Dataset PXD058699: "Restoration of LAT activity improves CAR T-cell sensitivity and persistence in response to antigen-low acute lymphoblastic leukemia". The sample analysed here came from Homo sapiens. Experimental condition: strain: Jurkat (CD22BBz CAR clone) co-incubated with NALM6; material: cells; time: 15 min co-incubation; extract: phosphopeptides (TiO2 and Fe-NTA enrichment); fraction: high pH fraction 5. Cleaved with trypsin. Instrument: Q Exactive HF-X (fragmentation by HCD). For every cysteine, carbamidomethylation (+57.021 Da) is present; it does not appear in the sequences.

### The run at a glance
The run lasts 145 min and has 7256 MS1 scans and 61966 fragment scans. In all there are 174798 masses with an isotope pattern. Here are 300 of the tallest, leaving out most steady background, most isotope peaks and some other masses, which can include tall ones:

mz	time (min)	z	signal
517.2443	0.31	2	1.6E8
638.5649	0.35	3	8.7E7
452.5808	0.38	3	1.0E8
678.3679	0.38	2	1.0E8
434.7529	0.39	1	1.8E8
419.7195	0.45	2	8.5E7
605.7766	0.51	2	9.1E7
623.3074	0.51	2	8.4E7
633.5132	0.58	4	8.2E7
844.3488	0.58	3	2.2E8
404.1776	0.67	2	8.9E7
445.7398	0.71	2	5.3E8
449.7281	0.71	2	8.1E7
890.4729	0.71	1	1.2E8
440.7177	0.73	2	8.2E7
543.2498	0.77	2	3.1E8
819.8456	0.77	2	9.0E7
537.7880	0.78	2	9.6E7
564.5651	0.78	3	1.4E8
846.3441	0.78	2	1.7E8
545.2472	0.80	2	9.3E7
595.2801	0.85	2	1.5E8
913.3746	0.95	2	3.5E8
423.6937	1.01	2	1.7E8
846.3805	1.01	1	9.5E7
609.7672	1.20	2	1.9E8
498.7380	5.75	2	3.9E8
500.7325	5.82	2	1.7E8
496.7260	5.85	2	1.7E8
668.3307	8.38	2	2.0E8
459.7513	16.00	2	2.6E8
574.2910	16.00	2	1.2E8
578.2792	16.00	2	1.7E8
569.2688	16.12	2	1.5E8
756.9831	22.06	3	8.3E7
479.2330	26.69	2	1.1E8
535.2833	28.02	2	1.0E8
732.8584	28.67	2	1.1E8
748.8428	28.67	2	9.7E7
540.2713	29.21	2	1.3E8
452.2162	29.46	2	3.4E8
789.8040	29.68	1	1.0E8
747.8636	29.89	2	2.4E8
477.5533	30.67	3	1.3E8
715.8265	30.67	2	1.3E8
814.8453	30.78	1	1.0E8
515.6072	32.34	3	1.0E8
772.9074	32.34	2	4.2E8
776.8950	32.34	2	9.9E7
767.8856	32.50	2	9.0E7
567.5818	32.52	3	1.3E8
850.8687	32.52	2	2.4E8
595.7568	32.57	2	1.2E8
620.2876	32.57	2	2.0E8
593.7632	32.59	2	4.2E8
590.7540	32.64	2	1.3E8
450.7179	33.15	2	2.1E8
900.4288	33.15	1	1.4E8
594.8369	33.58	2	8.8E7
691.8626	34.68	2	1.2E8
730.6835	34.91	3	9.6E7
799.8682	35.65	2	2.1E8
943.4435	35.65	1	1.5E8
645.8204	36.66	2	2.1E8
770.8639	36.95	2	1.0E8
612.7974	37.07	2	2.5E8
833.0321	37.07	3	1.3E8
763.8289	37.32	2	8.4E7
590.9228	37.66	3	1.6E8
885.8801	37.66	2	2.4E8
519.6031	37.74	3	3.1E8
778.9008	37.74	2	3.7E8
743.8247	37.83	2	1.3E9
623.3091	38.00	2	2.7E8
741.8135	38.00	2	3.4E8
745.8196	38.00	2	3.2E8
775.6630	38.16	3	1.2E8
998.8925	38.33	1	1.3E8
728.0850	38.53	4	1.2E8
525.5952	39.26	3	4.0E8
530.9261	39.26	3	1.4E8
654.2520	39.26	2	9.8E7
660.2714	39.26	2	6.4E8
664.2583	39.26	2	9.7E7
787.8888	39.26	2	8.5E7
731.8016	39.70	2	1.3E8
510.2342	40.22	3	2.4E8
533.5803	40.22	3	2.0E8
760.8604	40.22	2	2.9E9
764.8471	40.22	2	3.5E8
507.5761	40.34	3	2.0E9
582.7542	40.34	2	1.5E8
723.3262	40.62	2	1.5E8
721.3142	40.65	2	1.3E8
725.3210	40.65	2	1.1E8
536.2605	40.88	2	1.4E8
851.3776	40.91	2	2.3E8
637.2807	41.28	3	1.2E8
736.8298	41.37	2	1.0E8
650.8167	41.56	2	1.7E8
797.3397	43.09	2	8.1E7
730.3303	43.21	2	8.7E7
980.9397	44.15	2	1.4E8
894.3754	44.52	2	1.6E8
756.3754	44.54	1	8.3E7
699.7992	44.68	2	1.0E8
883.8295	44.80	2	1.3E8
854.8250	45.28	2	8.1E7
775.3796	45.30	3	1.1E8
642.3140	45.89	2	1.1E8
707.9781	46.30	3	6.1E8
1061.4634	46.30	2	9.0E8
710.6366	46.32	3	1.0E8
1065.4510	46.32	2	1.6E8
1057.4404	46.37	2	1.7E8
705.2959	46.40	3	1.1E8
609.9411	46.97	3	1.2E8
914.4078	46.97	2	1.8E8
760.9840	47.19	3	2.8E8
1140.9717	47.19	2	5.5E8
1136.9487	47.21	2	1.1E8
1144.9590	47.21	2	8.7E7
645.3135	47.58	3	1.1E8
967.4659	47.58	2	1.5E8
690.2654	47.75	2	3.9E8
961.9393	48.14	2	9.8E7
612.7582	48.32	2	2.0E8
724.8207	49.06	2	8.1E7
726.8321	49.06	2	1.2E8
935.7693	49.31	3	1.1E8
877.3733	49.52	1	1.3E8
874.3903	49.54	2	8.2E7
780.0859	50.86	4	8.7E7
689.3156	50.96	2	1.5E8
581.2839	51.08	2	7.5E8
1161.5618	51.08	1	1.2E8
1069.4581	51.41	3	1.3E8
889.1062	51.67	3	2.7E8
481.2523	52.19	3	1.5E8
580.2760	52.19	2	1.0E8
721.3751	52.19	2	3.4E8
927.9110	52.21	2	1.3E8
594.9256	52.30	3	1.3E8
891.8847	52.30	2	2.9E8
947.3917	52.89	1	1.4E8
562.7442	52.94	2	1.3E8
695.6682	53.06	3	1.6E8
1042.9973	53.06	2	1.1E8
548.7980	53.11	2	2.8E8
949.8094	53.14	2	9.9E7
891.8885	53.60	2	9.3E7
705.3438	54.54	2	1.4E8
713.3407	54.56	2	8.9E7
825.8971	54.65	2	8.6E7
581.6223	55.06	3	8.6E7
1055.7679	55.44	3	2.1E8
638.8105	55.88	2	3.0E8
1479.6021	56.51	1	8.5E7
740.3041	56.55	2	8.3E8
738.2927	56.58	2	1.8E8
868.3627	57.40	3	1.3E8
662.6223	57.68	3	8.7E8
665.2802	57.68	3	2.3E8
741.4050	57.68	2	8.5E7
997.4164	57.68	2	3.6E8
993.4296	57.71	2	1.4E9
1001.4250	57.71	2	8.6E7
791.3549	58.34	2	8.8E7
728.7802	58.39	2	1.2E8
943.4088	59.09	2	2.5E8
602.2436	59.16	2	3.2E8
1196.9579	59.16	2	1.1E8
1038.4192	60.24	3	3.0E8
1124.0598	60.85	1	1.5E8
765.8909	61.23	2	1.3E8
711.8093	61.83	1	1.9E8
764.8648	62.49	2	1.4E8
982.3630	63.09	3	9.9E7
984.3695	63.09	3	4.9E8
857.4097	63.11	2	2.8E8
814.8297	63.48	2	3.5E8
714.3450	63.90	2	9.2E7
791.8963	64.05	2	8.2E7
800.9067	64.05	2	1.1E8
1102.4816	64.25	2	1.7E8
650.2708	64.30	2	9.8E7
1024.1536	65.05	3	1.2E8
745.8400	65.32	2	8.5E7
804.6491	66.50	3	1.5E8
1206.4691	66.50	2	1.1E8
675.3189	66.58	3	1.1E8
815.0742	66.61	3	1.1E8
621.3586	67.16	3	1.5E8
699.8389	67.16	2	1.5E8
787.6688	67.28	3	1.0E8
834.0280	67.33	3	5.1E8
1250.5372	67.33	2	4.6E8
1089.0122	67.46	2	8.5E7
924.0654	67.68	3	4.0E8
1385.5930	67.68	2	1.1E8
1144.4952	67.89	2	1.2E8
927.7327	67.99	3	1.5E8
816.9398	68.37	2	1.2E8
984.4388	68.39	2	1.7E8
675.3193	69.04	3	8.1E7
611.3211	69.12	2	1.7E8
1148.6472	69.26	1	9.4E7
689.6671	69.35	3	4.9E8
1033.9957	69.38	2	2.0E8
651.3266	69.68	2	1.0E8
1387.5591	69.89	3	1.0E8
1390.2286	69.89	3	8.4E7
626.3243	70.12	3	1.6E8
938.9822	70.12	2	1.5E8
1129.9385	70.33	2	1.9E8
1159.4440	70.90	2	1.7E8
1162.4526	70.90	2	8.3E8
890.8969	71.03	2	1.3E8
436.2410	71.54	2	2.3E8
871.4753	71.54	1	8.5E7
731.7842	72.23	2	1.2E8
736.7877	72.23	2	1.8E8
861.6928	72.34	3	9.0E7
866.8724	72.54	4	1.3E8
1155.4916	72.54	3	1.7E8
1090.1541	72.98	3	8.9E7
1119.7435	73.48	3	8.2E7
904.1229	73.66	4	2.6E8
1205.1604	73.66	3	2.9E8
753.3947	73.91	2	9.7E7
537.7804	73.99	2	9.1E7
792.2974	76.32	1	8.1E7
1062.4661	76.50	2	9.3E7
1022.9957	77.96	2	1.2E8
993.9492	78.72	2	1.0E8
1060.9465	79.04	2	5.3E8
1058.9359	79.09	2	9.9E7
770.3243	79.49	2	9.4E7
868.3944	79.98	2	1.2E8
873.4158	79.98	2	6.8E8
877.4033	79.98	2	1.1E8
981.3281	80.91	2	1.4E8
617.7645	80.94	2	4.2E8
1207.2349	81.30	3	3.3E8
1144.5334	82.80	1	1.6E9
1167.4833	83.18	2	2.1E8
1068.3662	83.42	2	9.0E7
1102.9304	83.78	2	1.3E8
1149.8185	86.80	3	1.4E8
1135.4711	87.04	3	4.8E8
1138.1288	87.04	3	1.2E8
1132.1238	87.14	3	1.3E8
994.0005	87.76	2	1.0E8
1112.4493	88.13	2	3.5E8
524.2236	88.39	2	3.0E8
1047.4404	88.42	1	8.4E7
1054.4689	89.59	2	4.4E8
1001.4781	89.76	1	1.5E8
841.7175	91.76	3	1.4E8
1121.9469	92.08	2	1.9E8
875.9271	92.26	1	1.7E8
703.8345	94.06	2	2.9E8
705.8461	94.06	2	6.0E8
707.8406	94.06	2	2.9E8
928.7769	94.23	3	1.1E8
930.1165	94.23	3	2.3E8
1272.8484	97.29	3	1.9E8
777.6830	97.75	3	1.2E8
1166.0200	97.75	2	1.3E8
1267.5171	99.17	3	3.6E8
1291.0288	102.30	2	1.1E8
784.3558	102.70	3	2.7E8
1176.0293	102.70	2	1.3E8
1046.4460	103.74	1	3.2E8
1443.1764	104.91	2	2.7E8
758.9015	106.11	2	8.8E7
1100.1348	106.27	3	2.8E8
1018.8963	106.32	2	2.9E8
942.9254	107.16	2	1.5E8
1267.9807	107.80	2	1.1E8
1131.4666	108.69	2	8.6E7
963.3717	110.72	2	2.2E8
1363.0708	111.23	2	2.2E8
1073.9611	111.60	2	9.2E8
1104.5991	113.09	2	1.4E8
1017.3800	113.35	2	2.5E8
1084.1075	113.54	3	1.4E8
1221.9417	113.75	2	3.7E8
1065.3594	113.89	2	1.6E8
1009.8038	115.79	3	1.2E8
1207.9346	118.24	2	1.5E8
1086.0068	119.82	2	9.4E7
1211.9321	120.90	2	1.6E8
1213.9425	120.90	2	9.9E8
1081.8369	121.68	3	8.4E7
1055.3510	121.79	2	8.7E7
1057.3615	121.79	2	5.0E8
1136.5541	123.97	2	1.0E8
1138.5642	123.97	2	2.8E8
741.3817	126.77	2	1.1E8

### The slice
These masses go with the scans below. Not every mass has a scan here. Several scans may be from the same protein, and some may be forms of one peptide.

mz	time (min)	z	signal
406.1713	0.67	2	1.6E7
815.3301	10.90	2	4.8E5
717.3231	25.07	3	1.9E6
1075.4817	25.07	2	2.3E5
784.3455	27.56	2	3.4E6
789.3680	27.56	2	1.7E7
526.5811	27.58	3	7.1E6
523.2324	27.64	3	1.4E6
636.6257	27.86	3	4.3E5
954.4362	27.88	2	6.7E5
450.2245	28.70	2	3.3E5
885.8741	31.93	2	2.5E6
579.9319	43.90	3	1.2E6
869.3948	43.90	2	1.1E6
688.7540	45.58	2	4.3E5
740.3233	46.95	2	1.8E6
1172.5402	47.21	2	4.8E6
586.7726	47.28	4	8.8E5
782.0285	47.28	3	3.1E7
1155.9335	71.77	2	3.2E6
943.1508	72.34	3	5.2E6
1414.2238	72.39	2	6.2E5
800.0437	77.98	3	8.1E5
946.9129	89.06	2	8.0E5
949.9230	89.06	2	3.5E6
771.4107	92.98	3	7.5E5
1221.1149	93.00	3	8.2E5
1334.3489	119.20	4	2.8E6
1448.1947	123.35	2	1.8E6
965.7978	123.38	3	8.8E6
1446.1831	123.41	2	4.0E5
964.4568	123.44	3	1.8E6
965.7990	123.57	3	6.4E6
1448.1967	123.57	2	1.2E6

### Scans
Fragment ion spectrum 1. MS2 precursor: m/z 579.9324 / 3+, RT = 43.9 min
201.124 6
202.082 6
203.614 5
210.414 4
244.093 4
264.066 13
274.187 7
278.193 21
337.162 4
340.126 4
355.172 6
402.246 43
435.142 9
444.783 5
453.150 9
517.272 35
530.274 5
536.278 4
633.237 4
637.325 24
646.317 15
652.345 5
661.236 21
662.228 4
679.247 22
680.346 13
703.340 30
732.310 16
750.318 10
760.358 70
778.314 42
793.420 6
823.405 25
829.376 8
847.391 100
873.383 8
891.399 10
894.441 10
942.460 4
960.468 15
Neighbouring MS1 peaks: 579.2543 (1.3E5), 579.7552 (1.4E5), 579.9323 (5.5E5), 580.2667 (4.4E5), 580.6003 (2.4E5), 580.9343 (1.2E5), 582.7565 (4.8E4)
Best match: ERS(ph)PEVLSGGEDGAVR [99%]
From: THO complex subunit 6 (THOC6, Q86W42)
Identified fragments: internal LS (201.12), internal SGG (202.08), internal GGE (244.09), y2 (274.19), b5++ (340.13), b3-H3PO4 (355.17), y4 (402.25), b3-H2O (435.14), b3 (453.15), y5 (517.27), y11++ (530.27), y6 (646.32), b5-H2O (661.24), b5 (679.25), y7 (703.34), a6 (750.32), y8 (760.36), b6 (778.31), b7-H3PO4 (793.42), y9-H2O (829.38), y9 (847.39), b7-H2O (873.38), b7 (891.40), y10-H2O (942.46), y10 (960.47)

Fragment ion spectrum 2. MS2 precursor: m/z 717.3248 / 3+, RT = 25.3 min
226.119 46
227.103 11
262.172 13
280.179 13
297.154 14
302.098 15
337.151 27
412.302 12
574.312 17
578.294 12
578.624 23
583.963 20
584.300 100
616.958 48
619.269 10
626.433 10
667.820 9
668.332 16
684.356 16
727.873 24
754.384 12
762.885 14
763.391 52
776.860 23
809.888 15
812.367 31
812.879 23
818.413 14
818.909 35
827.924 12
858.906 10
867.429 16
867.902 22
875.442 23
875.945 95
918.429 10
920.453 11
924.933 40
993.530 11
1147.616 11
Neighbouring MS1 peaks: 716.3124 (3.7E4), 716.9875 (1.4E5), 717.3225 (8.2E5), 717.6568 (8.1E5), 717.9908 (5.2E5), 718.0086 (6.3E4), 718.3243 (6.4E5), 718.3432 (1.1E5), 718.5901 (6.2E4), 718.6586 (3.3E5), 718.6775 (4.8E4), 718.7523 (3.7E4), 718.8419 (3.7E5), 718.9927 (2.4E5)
Best match: GDEPQASGYHS(ph)EGETLK(+4)EK(+4) [85%]; alternatively none of these [15%]
From: Ubiquitin carboxyl-terminal hydrolase 54 (USP54, Q70EL1)
Identified fragments: internal PQ (226.12), internal EP (227.10), y2-H2O (262.17), y2 (280.18), internal PQA (297.15), b3 (302.10), y3 (412.30), y10-H3PO4++ (574.31), y16+++ (616.96), y5 (626.43), y12-H3PO4++ (684.36), y13-H3PO4++ (727.87), y14-H3PO4++ (763.39), y13++ (776.86), y14++ (812.37), y15-NH3++ (867.90), y16-H3PO4++ (875.95), y16++ (924.93), y10-H3PO4 (1147.62)

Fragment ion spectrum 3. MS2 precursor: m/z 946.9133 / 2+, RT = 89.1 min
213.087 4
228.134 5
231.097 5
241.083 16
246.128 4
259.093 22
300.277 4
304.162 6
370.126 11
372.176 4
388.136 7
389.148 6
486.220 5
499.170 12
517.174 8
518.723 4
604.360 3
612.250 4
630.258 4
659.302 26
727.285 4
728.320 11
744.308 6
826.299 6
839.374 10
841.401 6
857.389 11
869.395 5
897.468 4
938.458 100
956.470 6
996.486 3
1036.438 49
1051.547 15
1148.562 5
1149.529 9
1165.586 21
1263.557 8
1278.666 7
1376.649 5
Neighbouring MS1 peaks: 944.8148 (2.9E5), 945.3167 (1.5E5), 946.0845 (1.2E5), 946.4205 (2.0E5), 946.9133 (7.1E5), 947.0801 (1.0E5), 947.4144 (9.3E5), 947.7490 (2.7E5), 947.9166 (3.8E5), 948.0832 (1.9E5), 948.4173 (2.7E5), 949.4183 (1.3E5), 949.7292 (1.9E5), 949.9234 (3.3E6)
Best match: EEEELNLPIS(ph)PEEER [99%]
From: Tight junction-associated protein 1 (TJAP1, Q5JTD0)
Identified fragments: internal LN (228.13), a2 (231.10), b2-H2O (241.08), b2 (259.09), y2 (304.16), b3-H2O (370.13), internal EEL (372.18), b3 (388.14), internal EELN (486.22), b4-H2O (499.17), b4 (517.17), y8++ (518.72), b5-H2O (612.25), b5 (630.26), y5 (659.30), b6-NH3 (727.29), y6-H3PO4 (728.32), b6 (744.31), y6 (826.30), b7-H2O (839.37), y7-H3PO4 (841.40), b7 (857.39), y8-H3PO4 (938.46), y8 (1036.44), y9-H3PO4 (1051.55), y9 (1149.53), y10-H3PO4 (1165.59), y10 (1263.56), y11-H3PO4 (1278.67), y11 (1376.65)

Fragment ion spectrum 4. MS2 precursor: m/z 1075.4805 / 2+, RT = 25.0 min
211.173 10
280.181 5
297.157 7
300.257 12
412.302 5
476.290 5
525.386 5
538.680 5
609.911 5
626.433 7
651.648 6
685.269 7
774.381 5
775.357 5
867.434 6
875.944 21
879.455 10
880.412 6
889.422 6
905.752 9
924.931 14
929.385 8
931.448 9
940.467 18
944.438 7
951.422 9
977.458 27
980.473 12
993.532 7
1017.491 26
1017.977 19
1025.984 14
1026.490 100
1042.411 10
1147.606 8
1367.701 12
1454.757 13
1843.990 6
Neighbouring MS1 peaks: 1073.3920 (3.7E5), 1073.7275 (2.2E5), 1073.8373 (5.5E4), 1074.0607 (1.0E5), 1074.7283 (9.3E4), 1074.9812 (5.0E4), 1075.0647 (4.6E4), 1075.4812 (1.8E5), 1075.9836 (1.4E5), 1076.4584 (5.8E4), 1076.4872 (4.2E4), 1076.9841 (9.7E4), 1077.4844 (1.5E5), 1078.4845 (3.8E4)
Same neutral mass as scan 2, in a different charge state and at about the same time. Recurring here: that scan's y2, y3, y5 and y16++.
Best match: GDEPQASGYHS(ph)EGETLK(+4)EK(+4) [95%]
From: Ubiquitin carboxyl-terminal hydrolase 54 (USP54, Q70EL1)
Identified fragments: y2 (280.18), internal PQA (297.16), y3 (412.30), y4 (525.39), y5 (626.43), b7 (685.27), y16-H3PO4++ (875.94), y16++ (924.93), y17-H3PO4++ (940.47), b18-H3PO4++ (951.42), precursor-H3PO4++ (1026.49), b10 (1042.41), y10-H3PO4 (1147.61), y12-H3PO4 (1367.70), y13-H3PO4 (1454.76)

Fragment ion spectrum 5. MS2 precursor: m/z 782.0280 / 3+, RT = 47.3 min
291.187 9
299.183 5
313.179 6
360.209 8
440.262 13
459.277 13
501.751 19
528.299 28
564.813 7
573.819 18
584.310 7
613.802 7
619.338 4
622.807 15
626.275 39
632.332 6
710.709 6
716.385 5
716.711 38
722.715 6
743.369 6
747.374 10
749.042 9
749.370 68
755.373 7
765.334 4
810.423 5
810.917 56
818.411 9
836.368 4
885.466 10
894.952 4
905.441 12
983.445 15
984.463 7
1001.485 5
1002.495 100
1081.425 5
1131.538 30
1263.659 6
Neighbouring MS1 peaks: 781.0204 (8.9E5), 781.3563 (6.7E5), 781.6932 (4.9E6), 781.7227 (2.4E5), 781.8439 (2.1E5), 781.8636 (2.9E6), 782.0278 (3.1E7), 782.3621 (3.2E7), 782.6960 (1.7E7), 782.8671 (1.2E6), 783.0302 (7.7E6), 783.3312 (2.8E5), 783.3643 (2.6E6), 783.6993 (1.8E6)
Best match: R(+6)QS(ph)VS(ph)PPYK(+4)EPSAYQSSTR(+6) [99%]
From: Cyclin-dependent kinase 12 (CDK12, Q9NYV4)
Identified fragments: b2 (291.19), b3-H3PO4 (360.21), b4-H3PO4 (459.28), y9++ (501.75), y5 (584.31), internal PPYK(+4)E (619.34), b10-H3PO4++ (622.81), b5-H3PO4 (626.28), y11++ (632.33), y6 (747.37), precursor-H3PO4+++ (749.37), y14++ (810.92), y7 (818.41), y8 (905.44), b8-H3PO4 (983.45), y9 (1002.50), b8 (1081.43), y10 (1131.54), y11 (1263.66)

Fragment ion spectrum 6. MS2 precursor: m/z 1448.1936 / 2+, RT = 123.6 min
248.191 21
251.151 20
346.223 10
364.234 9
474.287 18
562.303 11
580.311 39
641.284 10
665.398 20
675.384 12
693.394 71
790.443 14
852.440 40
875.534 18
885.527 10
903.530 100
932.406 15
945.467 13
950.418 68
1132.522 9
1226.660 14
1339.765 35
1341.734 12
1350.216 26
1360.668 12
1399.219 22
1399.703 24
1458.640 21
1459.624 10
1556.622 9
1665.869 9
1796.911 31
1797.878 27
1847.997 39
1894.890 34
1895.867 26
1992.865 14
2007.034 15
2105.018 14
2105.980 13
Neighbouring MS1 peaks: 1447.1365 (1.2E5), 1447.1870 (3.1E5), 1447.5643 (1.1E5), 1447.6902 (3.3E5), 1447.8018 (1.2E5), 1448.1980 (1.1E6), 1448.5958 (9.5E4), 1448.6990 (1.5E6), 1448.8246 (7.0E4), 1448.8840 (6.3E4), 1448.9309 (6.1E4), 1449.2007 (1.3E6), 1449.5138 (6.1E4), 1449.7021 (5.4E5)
Best match: HLLTDLPLPPELPGGDLS(ph)PPDS(ph)PEPK(+4) [99%]
From: Cyclin-dependent kinase 12 (CDK12, Q9NYV4)
Identified fragments: y2 (248.19), b2 (251.15), b3-H2O (346.22), b3 (364.23), y4 (474.29), b5-H2O (562.30), b5 (580.31), y5 (641.28), a6 (665.40), b6-H2O (675.38), b6 (693.39), b7 (790.44), y8-H3PO4 (852.44), a8 (875.53), b8-H2O (885.53), b8 (903.53), y8-H2O (932.41), y8 (950.42), y10-H3PO4 (1132.52), b12 (1339.77), y14-H3PO4 (1458.64), y14 (1556.62), b18-H3PO4 (1848.00), y18-H3PO4 (1894.89), y18 (1992.87), y20-H3PO4 (2105.02)

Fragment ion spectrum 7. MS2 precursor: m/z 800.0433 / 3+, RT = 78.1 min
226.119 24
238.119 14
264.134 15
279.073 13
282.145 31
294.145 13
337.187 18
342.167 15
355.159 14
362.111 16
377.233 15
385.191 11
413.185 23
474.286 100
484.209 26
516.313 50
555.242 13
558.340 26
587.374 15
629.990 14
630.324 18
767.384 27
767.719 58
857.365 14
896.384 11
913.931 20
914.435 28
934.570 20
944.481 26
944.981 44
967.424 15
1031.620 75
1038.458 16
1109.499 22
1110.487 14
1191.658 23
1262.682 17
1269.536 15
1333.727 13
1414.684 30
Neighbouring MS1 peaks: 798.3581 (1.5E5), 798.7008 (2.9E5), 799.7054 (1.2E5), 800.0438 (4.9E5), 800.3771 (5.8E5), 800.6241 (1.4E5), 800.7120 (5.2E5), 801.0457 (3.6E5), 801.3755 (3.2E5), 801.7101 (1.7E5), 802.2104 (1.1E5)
Best match: T(ph)PTMPQEEAAACPPHILPPEK(+4) [95%]
From: Cyclin-dependent kinase 12 (CDK12, Q9NYV4)
Identified fragments: internal PQ (226.12), b2 (279.07), b3-H3PO4 (282.15), internal PQE (355.16), b3-H2O (362.11), y3 (377.23), b4-H3PO4 (413.19), y4 (474.29), y9++ (516.31), internal PQEEA (555.24), internal PPHIL (558.34), y5 (587.37), precursor-H3PO4+++ (767.38), precursor-H3PO4+++ iso1 (767.72), b8-H3PO4 (896.38), b17-H3PO4++ (913.93), b17-H3PO4++ iso1 (914.44), y8 (934.57), y17++ (944.48), y17++ iso1 (944.98), b9-H3PO4 (967.42), y9 (1031.62), b10-H3PO4 (1038.46), b11-H3PO4 (1109.50), y10 (1191.66), y11 (1262.68), b12-H3PO4 (1269.54), y12 (1333.73)

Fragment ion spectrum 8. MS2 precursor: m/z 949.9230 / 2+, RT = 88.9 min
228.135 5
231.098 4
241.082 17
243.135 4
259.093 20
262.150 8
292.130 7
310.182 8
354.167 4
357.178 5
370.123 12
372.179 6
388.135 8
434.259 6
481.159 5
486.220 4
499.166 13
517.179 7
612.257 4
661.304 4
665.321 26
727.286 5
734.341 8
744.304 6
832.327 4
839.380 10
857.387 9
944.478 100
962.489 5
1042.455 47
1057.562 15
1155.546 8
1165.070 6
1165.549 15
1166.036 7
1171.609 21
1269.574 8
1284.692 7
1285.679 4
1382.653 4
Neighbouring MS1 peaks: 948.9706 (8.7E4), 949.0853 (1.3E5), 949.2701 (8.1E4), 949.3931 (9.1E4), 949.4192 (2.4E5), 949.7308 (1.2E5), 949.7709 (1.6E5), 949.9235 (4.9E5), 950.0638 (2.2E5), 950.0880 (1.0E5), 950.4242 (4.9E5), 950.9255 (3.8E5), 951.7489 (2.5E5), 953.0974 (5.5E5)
Relative to scan 3, the neutral mass is about 6.02 Da heavier. Recurring here: scan 3's b2, b3, b4, b6 and b7. Shifted by that mass: that scan's y2 to 310.18, y5 to 665.32, y6 to 832.33, y8 to 1042.46, y9 to 1155.55.
Best match: EEEELNLPIS(ph)PEEER(+6) [99%]
From: Tight junction-associated protein 1 (TJAP1, Q5JTD0)
Identified fragments: internal LN (228.14), a2 (231.10), b2-H2O (241.08), internal EL (243.14), b2 (259.09), y2 (310.18), internal EEL-H2O (354.17), internal ELN (357.18), b3-H2O (370.12), internal EEL (372.18), b3 (388.14), internal EELN (486.22), b4-H2O (499.17), b4 (517.18), b5-H2O (612.26), y5 (665.32), b6-NH3 (727.29), y6-H3PO4 (734.34), b6 (744.30), y6 (832.33), b7-H2O (839.38), b7 (857.39), y8-H3PO4 (944.48), y8 (1042.46), y9-H3PO4 (1057.56), y9 (1155.55), y10-H3PO4 (1171.61), y10 (1269.57), y11-H3PO4 (1284.69)

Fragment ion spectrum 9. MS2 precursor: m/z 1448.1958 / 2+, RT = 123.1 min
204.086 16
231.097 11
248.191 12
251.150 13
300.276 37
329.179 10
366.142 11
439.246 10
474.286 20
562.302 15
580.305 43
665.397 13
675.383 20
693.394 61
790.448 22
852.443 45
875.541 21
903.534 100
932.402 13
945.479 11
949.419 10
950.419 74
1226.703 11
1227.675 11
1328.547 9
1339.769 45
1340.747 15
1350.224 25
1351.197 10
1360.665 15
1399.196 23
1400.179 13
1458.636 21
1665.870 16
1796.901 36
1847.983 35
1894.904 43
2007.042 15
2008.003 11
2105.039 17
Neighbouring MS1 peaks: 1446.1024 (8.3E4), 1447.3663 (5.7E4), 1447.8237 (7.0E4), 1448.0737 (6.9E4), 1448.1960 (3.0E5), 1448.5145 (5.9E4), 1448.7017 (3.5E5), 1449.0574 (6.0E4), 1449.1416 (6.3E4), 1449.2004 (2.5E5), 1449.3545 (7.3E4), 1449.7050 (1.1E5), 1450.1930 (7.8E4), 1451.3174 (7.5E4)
Same precursor as scan 6 and at about the same time. The peaks in common include that scan's b5, b6, b7, b8, b12, y2, y4 and y8.
Best match: HLLTDLPLPPELPGGDLS(ph)PPDS(ph)PEPK(+4) [90%]
From: Cyclin-dependent kinase 12 (CDK12, Q9NYV4)
Identified fragments: y2 (248.19), b2 (251.15), y4 (474.29), b5-H2O (562.30), b5 (580.31), a6 (665.40), b6-H2O (675.38), b6 (693.39), b7 (790.45), y8-H3PO4 (852.44), a8 (875.54), b8 (903.53), y8-H2O (932.40), y8 (950.42), b12 (1339.77), precursor-H3PO4++ (1399.20), y14-H3PO4 (1458.64), b16 (1665.87), b18-H3PO4 (1847.98), y20-H3PO4 (2105.04)

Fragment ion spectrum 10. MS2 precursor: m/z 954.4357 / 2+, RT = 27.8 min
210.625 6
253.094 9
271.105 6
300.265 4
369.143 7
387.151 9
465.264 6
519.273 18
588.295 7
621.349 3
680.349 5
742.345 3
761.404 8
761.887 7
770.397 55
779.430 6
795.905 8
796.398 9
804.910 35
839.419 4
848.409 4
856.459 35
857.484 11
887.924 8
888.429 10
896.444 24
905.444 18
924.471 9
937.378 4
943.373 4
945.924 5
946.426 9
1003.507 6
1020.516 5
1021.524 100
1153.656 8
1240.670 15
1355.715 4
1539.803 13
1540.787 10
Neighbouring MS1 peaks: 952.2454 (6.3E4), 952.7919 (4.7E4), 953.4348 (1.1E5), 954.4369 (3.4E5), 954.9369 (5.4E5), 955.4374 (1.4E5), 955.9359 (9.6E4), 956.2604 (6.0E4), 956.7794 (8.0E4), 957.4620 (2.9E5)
Best match: NSS(ph)PSDSK(+4)PPFSQGQEK(+4) [98%]
From: Ubiquitin carboxyl-terminal hydrolase 54 (USP54, Q70EL1)
Identified fragments: b3-H3PO4 (271.11), internal PSDS (387.15), y4 (465.26), internal PSDSK(+4) (519.27), y6 (680.35), y14-H2O++ (761.40), y14-NH3++ (761.89), y14++ (770.40), y15-H3PO4++ (804.91), y16-H3PO4++ (848.41), precursor-H3PO4++ (905.44), y8 (924.47), precursor-NH3++ (945.92), precursor-NH3++ iso1 (946.43), y9-H2O (1003.51), y9 (1021.52), y10 (1153.66), y11 (1240.67), y12 (1355.72), y14 (1539.80)

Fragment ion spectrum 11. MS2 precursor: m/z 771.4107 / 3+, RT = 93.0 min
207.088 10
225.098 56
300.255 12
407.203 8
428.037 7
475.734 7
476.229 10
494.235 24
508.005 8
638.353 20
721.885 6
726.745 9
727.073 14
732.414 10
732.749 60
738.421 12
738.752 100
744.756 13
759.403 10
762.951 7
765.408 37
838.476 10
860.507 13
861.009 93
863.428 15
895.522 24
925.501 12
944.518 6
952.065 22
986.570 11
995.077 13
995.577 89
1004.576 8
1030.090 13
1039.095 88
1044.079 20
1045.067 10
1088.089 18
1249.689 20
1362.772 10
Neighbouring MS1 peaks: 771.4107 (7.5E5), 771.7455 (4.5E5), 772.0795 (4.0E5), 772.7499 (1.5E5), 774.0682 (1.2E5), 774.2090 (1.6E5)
Best match: HSSIS(ph)PVR(+6)LPLNSSLGAELSR(+6) [99%]
From: Cyclin-dependent kinase 12 (CDK12, Q9NYV4)
Identified fragments: b2-H2O (207.09), b2 (225.10), b4-H2O (407.20), b8++ (475.73), b5-H3PO4 (494.24), y6 (638.35), b14-H3PO4++ (732.41), precursor-H3PO4+++ (738.75), y14++ (762.95), precursor-H2O+++ (765.41), y8 (838.48), y16++ (861.01), y17-H3PO4++ (895.52), y9 (925.50), y17++ (944.52), y18-H3PO4++ (952.07), y19-H3PO4++ (995.58), y20-H3PO4++ (1039.10), y20++ (1088.09), y12 (1249.69), y13 (1362.77)

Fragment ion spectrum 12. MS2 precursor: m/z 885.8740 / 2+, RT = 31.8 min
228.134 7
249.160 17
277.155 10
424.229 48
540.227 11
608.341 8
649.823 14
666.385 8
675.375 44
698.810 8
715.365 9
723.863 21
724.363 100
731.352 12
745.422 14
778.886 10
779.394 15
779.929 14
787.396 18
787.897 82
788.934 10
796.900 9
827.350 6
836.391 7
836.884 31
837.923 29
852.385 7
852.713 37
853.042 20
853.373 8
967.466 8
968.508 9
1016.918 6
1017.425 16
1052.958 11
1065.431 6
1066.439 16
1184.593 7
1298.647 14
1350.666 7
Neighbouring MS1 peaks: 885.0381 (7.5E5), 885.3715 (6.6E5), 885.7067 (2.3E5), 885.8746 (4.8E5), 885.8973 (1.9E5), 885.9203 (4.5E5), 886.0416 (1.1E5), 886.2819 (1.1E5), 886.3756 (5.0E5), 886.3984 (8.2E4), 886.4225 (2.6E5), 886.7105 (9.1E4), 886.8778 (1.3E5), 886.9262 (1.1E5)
Best match: no reliable match

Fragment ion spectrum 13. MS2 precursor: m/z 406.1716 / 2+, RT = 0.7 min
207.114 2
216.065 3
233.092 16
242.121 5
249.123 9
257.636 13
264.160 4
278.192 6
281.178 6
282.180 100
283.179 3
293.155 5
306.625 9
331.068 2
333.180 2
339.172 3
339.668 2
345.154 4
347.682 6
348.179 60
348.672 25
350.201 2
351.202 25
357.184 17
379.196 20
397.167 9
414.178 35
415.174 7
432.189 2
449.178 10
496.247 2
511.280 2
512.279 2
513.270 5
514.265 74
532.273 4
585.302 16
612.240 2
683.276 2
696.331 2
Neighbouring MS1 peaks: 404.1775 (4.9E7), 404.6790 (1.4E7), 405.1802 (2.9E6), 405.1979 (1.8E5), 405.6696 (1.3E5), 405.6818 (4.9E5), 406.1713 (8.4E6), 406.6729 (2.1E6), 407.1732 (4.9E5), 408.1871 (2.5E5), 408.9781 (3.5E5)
Best match: QAS(ph)NSPK [20%]; alternatively QASNS(ph)PK [10%]; alternatively none of these [70%]
From: Signal-induced proliferation-associated 1-like protein 2 (SIPA1L2, Q9P2F8), if the peptide is right
Identified fragments for the leading candidate: y5-H3PO4++ (257.64), y6-H3PO4++ (293.16), y5++ (306.63), precursor-H3PO4++ (357.18), precursor-H2O++ (397.17), y5-H3PO4 (514.27), y6-H3PO4 (585.30), y5 (612.24), y6 (683.28)

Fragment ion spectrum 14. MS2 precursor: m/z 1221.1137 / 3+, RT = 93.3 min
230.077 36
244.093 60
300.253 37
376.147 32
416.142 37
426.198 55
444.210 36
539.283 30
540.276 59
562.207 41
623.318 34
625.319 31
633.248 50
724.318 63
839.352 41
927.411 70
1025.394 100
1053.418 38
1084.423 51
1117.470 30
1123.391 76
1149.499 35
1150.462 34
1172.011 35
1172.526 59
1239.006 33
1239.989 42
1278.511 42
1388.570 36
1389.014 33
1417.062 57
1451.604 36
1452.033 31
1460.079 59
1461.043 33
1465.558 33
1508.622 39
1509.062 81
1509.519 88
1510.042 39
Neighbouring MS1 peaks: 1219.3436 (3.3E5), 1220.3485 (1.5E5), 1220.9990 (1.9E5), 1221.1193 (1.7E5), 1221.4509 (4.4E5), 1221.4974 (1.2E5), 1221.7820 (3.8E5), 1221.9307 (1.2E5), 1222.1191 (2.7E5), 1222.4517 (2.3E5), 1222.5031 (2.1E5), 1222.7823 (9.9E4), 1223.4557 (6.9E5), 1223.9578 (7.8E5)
Best match: GSDSSLSGNS(ph)DGGEEFCEEEK(+4)EYFDDS(ph)TEER(+6) [25%]; alternatively GSDSSLS(ph)GNSDGGEEFCEEEK(+4)EYFDDS(ph)TEER(+6) [20%]; alternatively GSDS(ph)SLSGNSDGGEEFCEEEK(+4)EYFDDS(ph)TEER(+6) [10%]; alternatively GSDSS(ph)LSGNSDGGEEFCEEEK(+4)EYFDDS(ph)TEER(+6) [10%]; alternatively none of these [35%]
From: Serum response factor-binding protein 1 (SRFBP1, Q8NEF9), if the peptide is right
Identified fragments for the leading candidate: internal DGG (230.08), internal GGE (244.09), b5-H2O (416.14), y4 (540.28), y6-H3PO4 (724.32), y7-H3PO4 (839.35), y17-H3PO4++ (1117.47), y9-H3PO4 (1149.50), y20-H3PO4++ (1239.01), y10-H3PO4 (1278.51), y24-H3PO4++ (1465.56), y11 (1508.62), y25-H3PO4++ (1509.06)

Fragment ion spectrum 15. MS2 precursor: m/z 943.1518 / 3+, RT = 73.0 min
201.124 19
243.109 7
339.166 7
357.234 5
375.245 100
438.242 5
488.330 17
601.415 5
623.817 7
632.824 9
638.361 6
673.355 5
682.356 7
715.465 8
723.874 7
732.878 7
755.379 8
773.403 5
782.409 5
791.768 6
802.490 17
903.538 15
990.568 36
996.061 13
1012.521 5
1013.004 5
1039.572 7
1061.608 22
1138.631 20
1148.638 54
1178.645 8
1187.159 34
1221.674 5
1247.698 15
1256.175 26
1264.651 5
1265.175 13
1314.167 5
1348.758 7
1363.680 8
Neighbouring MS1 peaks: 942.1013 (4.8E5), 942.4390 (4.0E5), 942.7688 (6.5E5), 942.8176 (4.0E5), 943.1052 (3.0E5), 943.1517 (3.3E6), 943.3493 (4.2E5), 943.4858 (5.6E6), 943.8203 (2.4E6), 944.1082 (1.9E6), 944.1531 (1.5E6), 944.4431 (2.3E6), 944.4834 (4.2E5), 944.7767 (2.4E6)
Best match: TVSS(ph)PPTSPR(+6)PGSAATVSASTSNIIPPR(+6) [90%]; alternatively TVS(ph)SPPTSPR(+6)PGSAATVSASTSNIIPPR(+6) [10%]
From: Signal recognition particle subunit SRP72 (SRP72, O76094)
Identified fragments for the leading candidate: b2 (201.12), y3-H2O (357.23), y3 (375.25), y4 (488.33), y5 (601.42), y6 (715.47), y7 (802.49), y8 (903.54), y9 (990.57), y20++ (996.06), y21++ (1039.57), y10 (1061.61), y23++ (1138.63), y11 (1148.64), y24-NH3++ (1178.65), y24++ (1187.16), y25-H3PO4++ (1221.67), y12 (1247.70), y26-H3PO4++ (1265.18), y26++ (1314.17), y13 (1348.76)

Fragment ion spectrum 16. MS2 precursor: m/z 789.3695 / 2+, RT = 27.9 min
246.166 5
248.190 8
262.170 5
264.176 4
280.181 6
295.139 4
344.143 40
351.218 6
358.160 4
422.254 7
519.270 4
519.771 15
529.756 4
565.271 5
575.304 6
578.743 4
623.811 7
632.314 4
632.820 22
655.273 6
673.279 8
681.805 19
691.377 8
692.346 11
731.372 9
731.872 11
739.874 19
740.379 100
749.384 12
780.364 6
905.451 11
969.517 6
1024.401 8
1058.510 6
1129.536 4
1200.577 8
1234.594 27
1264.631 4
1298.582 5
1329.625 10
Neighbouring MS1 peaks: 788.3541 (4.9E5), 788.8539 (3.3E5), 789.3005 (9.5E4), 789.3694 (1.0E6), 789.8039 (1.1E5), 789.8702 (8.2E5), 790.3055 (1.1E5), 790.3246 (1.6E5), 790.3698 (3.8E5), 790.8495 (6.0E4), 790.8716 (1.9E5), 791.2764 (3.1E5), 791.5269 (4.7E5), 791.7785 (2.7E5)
Best match: R(+6)T(ph)PTMPQEEAAEK(+4) [98%]
From: a variant or close relative of Cyclin-dependent kinase 12 (CDK12, Q9NYV4)
Identified fragments: b2-H3PO4 (246.17), y2-H2O (262.17), y2 (280.18), b2 (344.14), y3 (351.22), y4 (422.25), b9-H3PO4++ (529.76), b10-H3PO4++ (565.27), b5-H3PO4 (575.30), b9++ (578.74), b5-H2O (655.27), b5 (673.28), precursor-H3PO4++ (740.38), precursor-H2O++ (780.36), y8 (905.45), b9-H3PO4 (1058.51), b10-H3PO4 (1129.54), b11-H3PO4 (1200.58), y11 (1234.59), b12-H3PO4 (1329.63)

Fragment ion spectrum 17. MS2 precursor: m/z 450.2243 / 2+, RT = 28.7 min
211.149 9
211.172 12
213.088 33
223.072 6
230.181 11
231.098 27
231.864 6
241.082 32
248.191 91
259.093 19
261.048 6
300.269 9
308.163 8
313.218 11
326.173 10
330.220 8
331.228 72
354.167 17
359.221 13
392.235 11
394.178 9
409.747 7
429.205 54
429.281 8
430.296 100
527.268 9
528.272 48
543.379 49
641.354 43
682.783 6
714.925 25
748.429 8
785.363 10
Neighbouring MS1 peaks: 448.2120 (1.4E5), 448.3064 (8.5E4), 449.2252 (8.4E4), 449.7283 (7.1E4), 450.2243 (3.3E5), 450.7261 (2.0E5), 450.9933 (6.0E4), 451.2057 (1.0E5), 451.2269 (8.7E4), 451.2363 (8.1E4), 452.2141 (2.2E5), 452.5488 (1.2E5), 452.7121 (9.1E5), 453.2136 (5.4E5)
Best match: EEIVT(ph)PK(+4) [99%]
From: Cyclin-dependent kinase 12 (CDK12, Q9NYV4)
Identified fragments: y2-H2O (230.18), a2 (231.10), b2-H2O (241.08), y2 (248.19), b2 (259.09), y3-H3PO4 (331.23), b3-H2O (354.17), y3 (429.21), y4-H3PO4 (430.30), y4 (528.27), y5-H3PO4 (543.38), y5 (641.35)

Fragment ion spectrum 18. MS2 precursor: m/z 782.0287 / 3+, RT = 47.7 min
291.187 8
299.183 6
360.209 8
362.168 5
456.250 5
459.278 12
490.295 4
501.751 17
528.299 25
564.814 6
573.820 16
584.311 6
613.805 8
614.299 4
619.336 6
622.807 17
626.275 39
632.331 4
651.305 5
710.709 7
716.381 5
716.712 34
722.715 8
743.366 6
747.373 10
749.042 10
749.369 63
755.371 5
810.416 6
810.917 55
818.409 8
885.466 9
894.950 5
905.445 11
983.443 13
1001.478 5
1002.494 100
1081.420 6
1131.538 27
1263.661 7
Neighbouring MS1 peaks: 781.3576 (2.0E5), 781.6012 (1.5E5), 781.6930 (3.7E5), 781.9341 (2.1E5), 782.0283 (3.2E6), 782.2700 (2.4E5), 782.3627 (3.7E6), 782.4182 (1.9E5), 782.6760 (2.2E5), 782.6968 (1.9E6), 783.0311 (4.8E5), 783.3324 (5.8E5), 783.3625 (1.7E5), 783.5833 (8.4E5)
The same precursor as scan 5 and at about the same time. Shared peaks include scan 5's y7, y8, y9, y9++, y10, y11, y11++ and y14++.
Best match: R(+6)QS(ph)VS(ph)PPYK(+4)EPSAYQSSTR(+6) [99%]
From: Cyclin-dependent kinase 12 (CDK12, Q9NYV4)
Identified fragments: b2 (291.19), b3-H3PO4 (360.21), b6-H3PO4++ (362.17), y4 (456.25), b4-H3PO4 (459.28), internal PPYK(+4) (490.30), y9++ (501.75), y5 (584.31), internal PPYK(+4)E (619.34), b10-H3PO4++ (622.81), b5-H3PO4 (626.28), y11++ (632.33), y6 (747.37), precursor-H3PO4+++ (749.37), y14++ (810.92), y7 (818.41), y8 (905.45), b8-H3PO4 (983.44), y9 (1002.49), b8 (1081.42), y10 (1131.54), y11 (1263.66)

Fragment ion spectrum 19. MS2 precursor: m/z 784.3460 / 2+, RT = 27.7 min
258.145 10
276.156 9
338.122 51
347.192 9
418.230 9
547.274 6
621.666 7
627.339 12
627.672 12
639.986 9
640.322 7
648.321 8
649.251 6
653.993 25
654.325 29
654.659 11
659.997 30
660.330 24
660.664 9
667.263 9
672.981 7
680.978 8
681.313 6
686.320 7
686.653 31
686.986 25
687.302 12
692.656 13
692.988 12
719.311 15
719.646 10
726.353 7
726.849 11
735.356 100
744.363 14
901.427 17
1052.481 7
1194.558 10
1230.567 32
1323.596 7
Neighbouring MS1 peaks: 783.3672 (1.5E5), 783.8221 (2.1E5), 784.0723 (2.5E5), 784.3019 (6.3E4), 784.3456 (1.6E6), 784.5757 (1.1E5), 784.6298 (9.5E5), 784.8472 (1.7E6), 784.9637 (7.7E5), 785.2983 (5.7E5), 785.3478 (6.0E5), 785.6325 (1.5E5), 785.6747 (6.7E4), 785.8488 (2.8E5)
Best match: RT(ph)PTMPQEEAAEK [98%]
From: a variant or close relative of Cyclin-dependent kinase 12 (CDK12, Q9NYV4)
Identified fragments: y2-H2O (258.15), y2 (276.16), b2 (338.12), y3 (347.19), y4 (418.23), y5 (547.27), b5-H2O (649.25), b5 (667.26), precursor-H3PO4++ (735.36), y8 (901.43), b9-H3PO4 (1052.48), b11-H3PO4 (1194.56), y11 (1230.57), b12-H3PO4 (1323.60)

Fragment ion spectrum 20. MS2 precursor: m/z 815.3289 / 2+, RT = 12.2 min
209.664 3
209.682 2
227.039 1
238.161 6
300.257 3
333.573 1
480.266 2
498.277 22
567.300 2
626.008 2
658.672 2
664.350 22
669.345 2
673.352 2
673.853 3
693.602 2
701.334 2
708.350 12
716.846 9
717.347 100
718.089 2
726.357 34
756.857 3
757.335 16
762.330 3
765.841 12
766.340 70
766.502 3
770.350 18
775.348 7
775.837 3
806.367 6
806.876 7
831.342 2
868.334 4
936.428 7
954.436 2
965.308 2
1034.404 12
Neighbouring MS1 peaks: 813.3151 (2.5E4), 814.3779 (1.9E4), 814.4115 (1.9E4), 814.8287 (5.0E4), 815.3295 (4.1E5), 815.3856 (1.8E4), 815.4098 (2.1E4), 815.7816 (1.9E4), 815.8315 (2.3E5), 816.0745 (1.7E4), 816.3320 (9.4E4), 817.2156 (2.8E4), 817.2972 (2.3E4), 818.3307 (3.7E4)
Best match: SGSYSGR(+6)S(ph)PS(ph)PYGR(+6) [90%]
From: Cyclin-dependent kinase 12 (CDK12, Q9NYV4)
Identified fragments: y2 (238.16), y4-H2O (480.27), y4 (498.28), y5-H3PO4 (567.30), y6-H3PO4 (664.35), b7 (701.33), y6 (762.33), precursor-H3PO4++ (766.34), b8-H3PO4 (770.35), y7-H3PO4 (831.34), b8 (868.33), b10-H3PO4 (1034.40)

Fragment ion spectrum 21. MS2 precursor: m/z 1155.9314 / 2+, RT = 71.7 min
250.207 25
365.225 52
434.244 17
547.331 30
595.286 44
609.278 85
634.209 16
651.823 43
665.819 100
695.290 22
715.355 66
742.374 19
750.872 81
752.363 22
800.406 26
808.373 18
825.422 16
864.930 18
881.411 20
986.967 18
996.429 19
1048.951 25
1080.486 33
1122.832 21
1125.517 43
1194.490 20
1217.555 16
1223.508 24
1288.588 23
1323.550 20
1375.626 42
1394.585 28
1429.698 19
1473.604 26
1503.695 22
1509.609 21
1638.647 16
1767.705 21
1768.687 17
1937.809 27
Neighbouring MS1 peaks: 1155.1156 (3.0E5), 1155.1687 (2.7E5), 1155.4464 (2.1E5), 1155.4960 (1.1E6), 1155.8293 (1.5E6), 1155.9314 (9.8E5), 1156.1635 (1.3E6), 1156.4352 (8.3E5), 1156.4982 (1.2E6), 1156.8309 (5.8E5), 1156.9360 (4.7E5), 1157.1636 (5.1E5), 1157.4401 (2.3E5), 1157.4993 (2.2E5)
Best match: QDDS(ph)PSGASYGQDYDLS(ph)PSR(+6) [75%]; alternatively QDDSPS(ph)GASYGQDYDLS(ph)PSR(+6) [15%]
From: Cyclin-dependent kinase 12 (CDK12, Q9NYV4)
Identified fragments for the leading candidate: y3 (365.23), y4-H3PO4 (434.24), y5-H3PO4 (547.33), y7-H3PO4 (825.42), y10-H3PO4 (1125.52), y10 (1223.51), y11-H3PO4 (1288.59), y12-H3PO4 (1375.63), y12 (1473.60), y14-H3PO4 (1503.70), y16-H2O (1767.71), y16-NH3 (1768.69)

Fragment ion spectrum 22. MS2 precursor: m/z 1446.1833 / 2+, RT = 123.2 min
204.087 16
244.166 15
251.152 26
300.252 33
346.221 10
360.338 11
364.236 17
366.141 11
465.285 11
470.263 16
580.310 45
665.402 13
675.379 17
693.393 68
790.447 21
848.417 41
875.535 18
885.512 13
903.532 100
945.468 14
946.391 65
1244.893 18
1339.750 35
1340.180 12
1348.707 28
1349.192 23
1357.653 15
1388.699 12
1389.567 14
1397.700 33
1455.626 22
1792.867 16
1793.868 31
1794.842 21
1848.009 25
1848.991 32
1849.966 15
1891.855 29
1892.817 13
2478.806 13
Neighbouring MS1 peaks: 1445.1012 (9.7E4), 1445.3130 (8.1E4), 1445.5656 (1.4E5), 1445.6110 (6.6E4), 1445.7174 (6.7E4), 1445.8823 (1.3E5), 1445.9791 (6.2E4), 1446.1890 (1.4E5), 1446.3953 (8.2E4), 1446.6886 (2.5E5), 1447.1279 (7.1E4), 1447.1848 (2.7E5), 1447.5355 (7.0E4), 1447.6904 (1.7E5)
Compared with scan 6, this peptide measures about 4.02 Da lighter. Shared peaks include scan 6's b2, b3, b5, b6, b7, b8 and b12. Shifted by that mass: scan 6's y2 to 244.17, y4 to 470.26, y8 to 946.39.
Best match: HLLTDLPLPPELPGGDLS(ph)PPDS(ph)PEPK [90%]
From: Cyclin-dependent kinase 12 (CDK12, Q9NYV4)
Identified fragments: y2 (244.17), b2 (251.15), b3-H2O (346.22), b3 (364.24), b4 (465.29), y4 (470.26), b5 (580.31), a6 (665.40), b6-H2O (675.38), b6 (693.39), b7 (790.45), y8-H3PO4 (848.42), a8 (875.54), b8-H2O (885.51), b8 (903.53), y8 (946.39), b12 (1339.75), b18-H3PO4 (1848.01)

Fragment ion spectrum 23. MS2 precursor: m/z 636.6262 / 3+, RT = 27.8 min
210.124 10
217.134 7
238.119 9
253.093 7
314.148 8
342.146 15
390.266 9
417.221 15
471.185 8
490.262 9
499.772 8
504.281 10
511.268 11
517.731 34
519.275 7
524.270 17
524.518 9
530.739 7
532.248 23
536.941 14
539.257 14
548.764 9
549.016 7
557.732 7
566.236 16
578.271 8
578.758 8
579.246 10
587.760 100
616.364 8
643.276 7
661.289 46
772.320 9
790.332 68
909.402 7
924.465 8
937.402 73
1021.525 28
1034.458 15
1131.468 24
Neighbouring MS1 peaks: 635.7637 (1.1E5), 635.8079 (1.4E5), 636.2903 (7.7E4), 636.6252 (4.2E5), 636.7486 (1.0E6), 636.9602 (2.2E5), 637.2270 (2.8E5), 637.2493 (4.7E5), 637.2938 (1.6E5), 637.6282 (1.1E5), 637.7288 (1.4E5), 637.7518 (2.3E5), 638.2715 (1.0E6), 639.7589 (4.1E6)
Best match: NSS(ph)PSDSK(+4)PPFSQGQEK(+4) [25%]; alternatively NS(ph)SPSDSK(+4)PPFSQGQEK(+4) [5%]; alternatively none of these [70%]
From: Ubiquitin carboxyl-terminal hydrolase 54 (USP54, Q70EL1), if the peptide is right
Identified fragments for the leading candidate: y9++ (511.27), y8 (924.47), y9 (1021.53)

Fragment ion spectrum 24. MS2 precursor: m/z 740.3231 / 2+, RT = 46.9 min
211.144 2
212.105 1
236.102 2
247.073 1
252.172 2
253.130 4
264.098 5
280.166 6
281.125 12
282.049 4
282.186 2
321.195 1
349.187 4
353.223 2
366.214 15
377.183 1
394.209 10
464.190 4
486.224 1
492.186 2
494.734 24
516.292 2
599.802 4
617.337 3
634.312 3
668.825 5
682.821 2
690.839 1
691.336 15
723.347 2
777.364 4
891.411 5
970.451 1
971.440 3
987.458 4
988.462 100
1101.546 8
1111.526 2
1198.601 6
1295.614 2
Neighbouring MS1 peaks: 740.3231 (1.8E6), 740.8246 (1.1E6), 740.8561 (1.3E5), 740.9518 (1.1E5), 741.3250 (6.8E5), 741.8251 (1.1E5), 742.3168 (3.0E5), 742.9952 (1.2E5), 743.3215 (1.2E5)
Best match: NS(ph)PLPNCTYATR(+6) [99%]
From: Tight junction-associated protein 1 (TJAP1, Q5JTD0)
Identified fragments: internal PL (211.14), internal PN (212.11), b3-H3PO4 (281.13), b2 (282.05), y2 (282.19), y3 (353.22), b4-H3PO4 (394.21), a4 (464.19), y8-NH3++ (486.22), b4 (492.19), y8++ (494.73), y4 (516.29), y10++ (599.80), y5 (617.34), y11-H3PO4++ (634.31), precursor-H3PO4++ (691.34), y6 (777.36), y7 (891.41), y8-H2O (970.45), y8-NH3 (971.44), y8 (988.46), y9 (1101.55), y10 (1198.60)

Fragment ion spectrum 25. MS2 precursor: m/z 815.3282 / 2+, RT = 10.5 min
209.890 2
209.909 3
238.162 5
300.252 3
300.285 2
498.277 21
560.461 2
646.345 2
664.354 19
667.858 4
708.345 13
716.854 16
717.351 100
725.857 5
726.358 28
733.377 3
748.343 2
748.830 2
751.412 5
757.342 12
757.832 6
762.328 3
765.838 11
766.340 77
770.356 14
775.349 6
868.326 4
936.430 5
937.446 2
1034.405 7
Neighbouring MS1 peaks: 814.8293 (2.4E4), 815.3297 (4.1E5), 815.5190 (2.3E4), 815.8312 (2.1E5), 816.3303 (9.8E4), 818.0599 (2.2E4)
Best match: SGSYSGR(+6)S(ph)PS(ph)PYGR(+6) [35%]; alternatively S(ph)GSYSGR(+6)SPS(ph)PYGR(+6) [10%]; alternatively SGS(ph)YSGR(+6)SPS(ph)PYGR(+6) [5%]; alternatively SGSYS(ph)GR(+6)SPS(ph)PYGR(+6) [5%]; alternatively none of these [45%]
From: Cyclin-dependent kinase 12 (CDK12, Q9NYV4), if the peptide is right
Identified fragments for the leading candidate: y2 (238.16), y4 (498.28), y6-H3PO4 (664.35), y6 (762.33), precursor-H3PO4++ (766.34), b8-H3PO4 (770.36), b8 (868.33), b10-H3PO4 (1034.41)

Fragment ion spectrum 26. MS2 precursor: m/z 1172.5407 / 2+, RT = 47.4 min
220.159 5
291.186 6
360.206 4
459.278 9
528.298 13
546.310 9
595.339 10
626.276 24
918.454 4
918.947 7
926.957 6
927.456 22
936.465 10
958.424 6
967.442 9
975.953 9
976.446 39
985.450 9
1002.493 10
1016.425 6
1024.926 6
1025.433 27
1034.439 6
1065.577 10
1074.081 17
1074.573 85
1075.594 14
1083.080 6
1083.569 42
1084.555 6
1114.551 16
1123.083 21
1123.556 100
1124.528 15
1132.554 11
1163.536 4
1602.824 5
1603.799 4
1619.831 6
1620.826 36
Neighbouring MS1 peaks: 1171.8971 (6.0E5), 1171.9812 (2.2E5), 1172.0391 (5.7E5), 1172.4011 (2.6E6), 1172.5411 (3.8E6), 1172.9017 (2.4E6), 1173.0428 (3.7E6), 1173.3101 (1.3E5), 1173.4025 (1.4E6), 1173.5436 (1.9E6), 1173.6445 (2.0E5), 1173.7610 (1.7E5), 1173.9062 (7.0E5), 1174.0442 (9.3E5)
Best match: R(+6)QS(ph)VS(ph)PPYK(+4)EPSAYQSSTR(+6) [90%]
From: Cyclin-dependent kinase 12 (CDK12, Q9NYV4)
Identified fragments: b2 (291.19), b3-H3PO4 (360.21), b4-H3PO4 (459.28), b5-H3PO4 (626.28), y9-NH3 (985.45), y9 (1002.49), precursor-H3PO4++ (1123.56), precursor-H2O++ (1163.54), y14-H2O (1602.82), y14-NH3 (1603.80), y14 (1620.83)

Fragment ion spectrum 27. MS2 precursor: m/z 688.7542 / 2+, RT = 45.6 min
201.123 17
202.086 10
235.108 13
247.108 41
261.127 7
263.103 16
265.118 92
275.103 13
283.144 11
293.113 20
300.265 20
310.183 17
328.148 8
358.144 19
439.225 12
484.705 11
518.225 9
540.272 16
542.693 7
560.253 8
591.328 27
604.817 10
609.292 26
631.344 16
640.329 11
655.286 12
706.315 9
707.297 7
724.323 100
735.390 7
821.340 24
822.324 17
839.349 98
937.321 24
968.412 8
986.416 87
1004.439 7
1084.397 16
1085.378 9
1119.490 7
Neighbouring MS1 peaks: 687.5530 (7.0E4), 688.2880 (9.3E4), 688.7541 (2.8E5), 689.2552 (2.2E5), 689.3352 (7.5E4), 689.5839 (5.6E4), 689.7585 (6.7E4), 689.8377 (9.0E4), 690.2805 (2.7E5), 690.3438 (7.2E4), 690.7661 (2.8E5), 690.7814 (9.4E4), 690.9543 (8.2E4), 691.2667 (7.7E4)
Best match: EYFDDS(ph)TEER(+6) [98%]
From: Serum response factor-binding protein 1 (SRFBP1, Q8NEF9)
Identified fragments: internal FD-CO (235.11), internal FD (263.10), a2 (265.12), b2-H2O (275.10), b2 (293.11), y2 (310.18), y3 (439.23), y4 (540.27), y8++ (542.69), y5-H3PO4 (609.29), y6-H3PO4 (724.32), y7-H3PO4 (839.35), y7 (937.32), y8-H3PO4 (986.42), y8 (1084.40)

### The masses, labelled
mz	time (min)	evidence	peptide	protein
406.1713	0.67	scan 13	QAS(ph)NSPK (only a guess)	SIPA1L2, if the peptide is right
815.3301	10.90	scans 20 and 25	SGSYSGR(+6)S(ph)PS(ph)PYGR(+6)	CDK12
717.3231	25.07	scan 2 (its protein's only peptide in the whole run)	GDEPQASGYHS(ph)EGETLK(+4)EK(+4)	USP54 (rests on one peptide)
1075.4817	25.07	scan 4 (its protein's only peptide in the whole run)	GDEPQASGYHS(ph)EGETLK(+4)EK(+4)	USP54 (rests on one peptide)
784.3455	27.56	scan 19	RT(ph)PTMPQEEAAEK	a variant or close relative of CDK12
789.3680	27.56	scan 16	R(+6)T(ph)PTMPQEEAAEK(+4)	a variant or close relative of CDK12
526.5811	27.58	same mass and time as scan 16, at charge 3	R(+6)T(ph)PTMPQEEAAEK(+4)	a variant or close relative of CDK12
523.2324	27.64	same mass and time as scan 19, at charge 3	RT(ph)PTMPQEEAAEK	a variant or close relative of CDK12
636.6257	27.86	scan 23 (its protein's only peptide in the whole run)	NSS(ph)PSDSK(+4)PPFSQGQEK(+4) (only a guess)	USP54, if the peptide is right (rests on one peptide)
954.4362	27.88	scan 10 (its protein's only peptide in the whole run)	NSS(ph)PSDSK(+4)PPFSQGQEK(+4)	USP54 (rests on one peptide)
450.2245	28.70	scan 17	EEIVT(ph)PK(+4)	CDK12
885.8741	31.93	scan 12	unassigned	-
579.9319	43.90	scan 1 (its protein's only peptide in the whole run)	ERS(ph)PEVLSGGEDGAVR	THOC6 (rests on one peptide)
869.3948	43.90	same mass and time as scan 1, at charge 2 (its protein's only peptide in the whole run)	ERS(ph)PEVLSGGEDGAVR	THOC6 (rests on one peptide)
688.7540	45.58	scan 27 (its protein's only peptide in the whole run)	EYFDDS(ph)TEER(+6)	SRFBP1 (rests on one peptide)
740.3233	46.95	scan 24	NS(ph)PLPNCTYATR(+6)	TJAP1
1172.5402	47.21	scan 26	R(+6)QS(ph)VS(ph)PPYK(+4)EPSAYQSSTR(+6)	CDK12
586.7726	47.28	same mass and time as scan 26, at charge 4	R(+6)QS(ph)VS(ph)PPYK(+4)EPSAYQSSTR(+6)	CDK12
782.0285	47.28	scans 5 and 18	R(+6)QS(ph)VS(ph)PPYK(+4)EPSAYQSSTR(+6)	CDK12
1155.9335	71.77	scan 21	QDDS(ph)PSGASYGQDYDLS(ph)PSR(+6) (site uncertain)	CDK12
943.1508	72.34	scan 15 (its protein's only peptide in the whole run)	TVSS(ph)PPTSPR(+6)PGSAATVSASTSNIIPPR(+6) (site uncertain)	SRP72 (rests on one peptide)
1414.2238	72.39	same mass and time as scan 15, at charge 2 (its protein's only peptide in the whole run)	TVSS(ph)PPTSPR(+6)PGSAATVSASTSNIIPPR(+6) (site uncertain)	SRP72 (rests on one peptide)
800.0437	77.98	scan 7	T(ph)PTMPQEEAAACPPHILPPEK(+4)	CDK12
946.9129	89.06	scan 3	EEEELNLPIS(ph)PEEER	TJAP1
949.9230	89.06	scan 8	EEEELNLPIS(ph)PEEER(+6)	TJAP1
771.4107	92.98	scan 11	HSSIS(ph)PVR(+6)LPLNSSLGAELSR(+6)	CDK12
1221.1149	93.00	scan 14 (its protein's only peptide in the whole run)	GSDSSLSGNS(ph)DGGEEFCEEEK(+4)EYFDDS(ph)TEER(+6) (only a guess)	SRFBP1, if the peptide is right (rests on one peptide)
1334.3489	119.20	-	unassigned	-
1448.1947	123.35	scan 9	HLLTDLPLPPELPGGDLS(ph)PPDS(ph)PEPK(+4)	CDK12
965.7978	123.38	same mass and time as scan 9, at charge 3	HLLTDLPLPPELPGGDLS(ph)PPDS(ph)PEPK(+4)	CDK12
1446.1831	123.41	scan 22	HLLTDLPLPPELPGGDLS(ph)PPDS(ph)PEPK	CDK12
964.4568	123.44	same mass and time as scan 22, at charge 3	HLLTDLPLPPELPGGDLS(ph)PPDS(ph)PEPK	CDK12
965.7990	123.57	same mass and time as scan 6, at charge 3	HLLTDLPLPPELPGGDLS(ph)PPDS(ph)PEPK(+4)	CDK12
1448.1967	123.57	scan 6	HLLTDLPLPPELPGGDLS(ph)PPDS(ph)PEPK(+4)	CDK12

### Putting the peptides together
- Scans 2, 4 and 10: 2 peptides of Ubiquitin carboxyl-terminal hydrolase 54 (USP54, Q70EL1). These scans cover residues 471-489 and 1162-1178 of its 1684 residues. Scan 23 may belong here too.
- Scans 3, 8 and 24: 2 peptides of Tight junction-associated protein 1 (TJAP1, Q5JTD0). These scans cover residues 344-355 and 482-496 of its 557 residues.
- Scans 5, 6, 7, 9, 11, 16, 17, 18, 19, 20, 21, 22 and 26: 8 peptides of Cyclin-dependent kinase 12 (CDK12, Q9NYV4) or of its close relatives. Scan 25 may belong here too.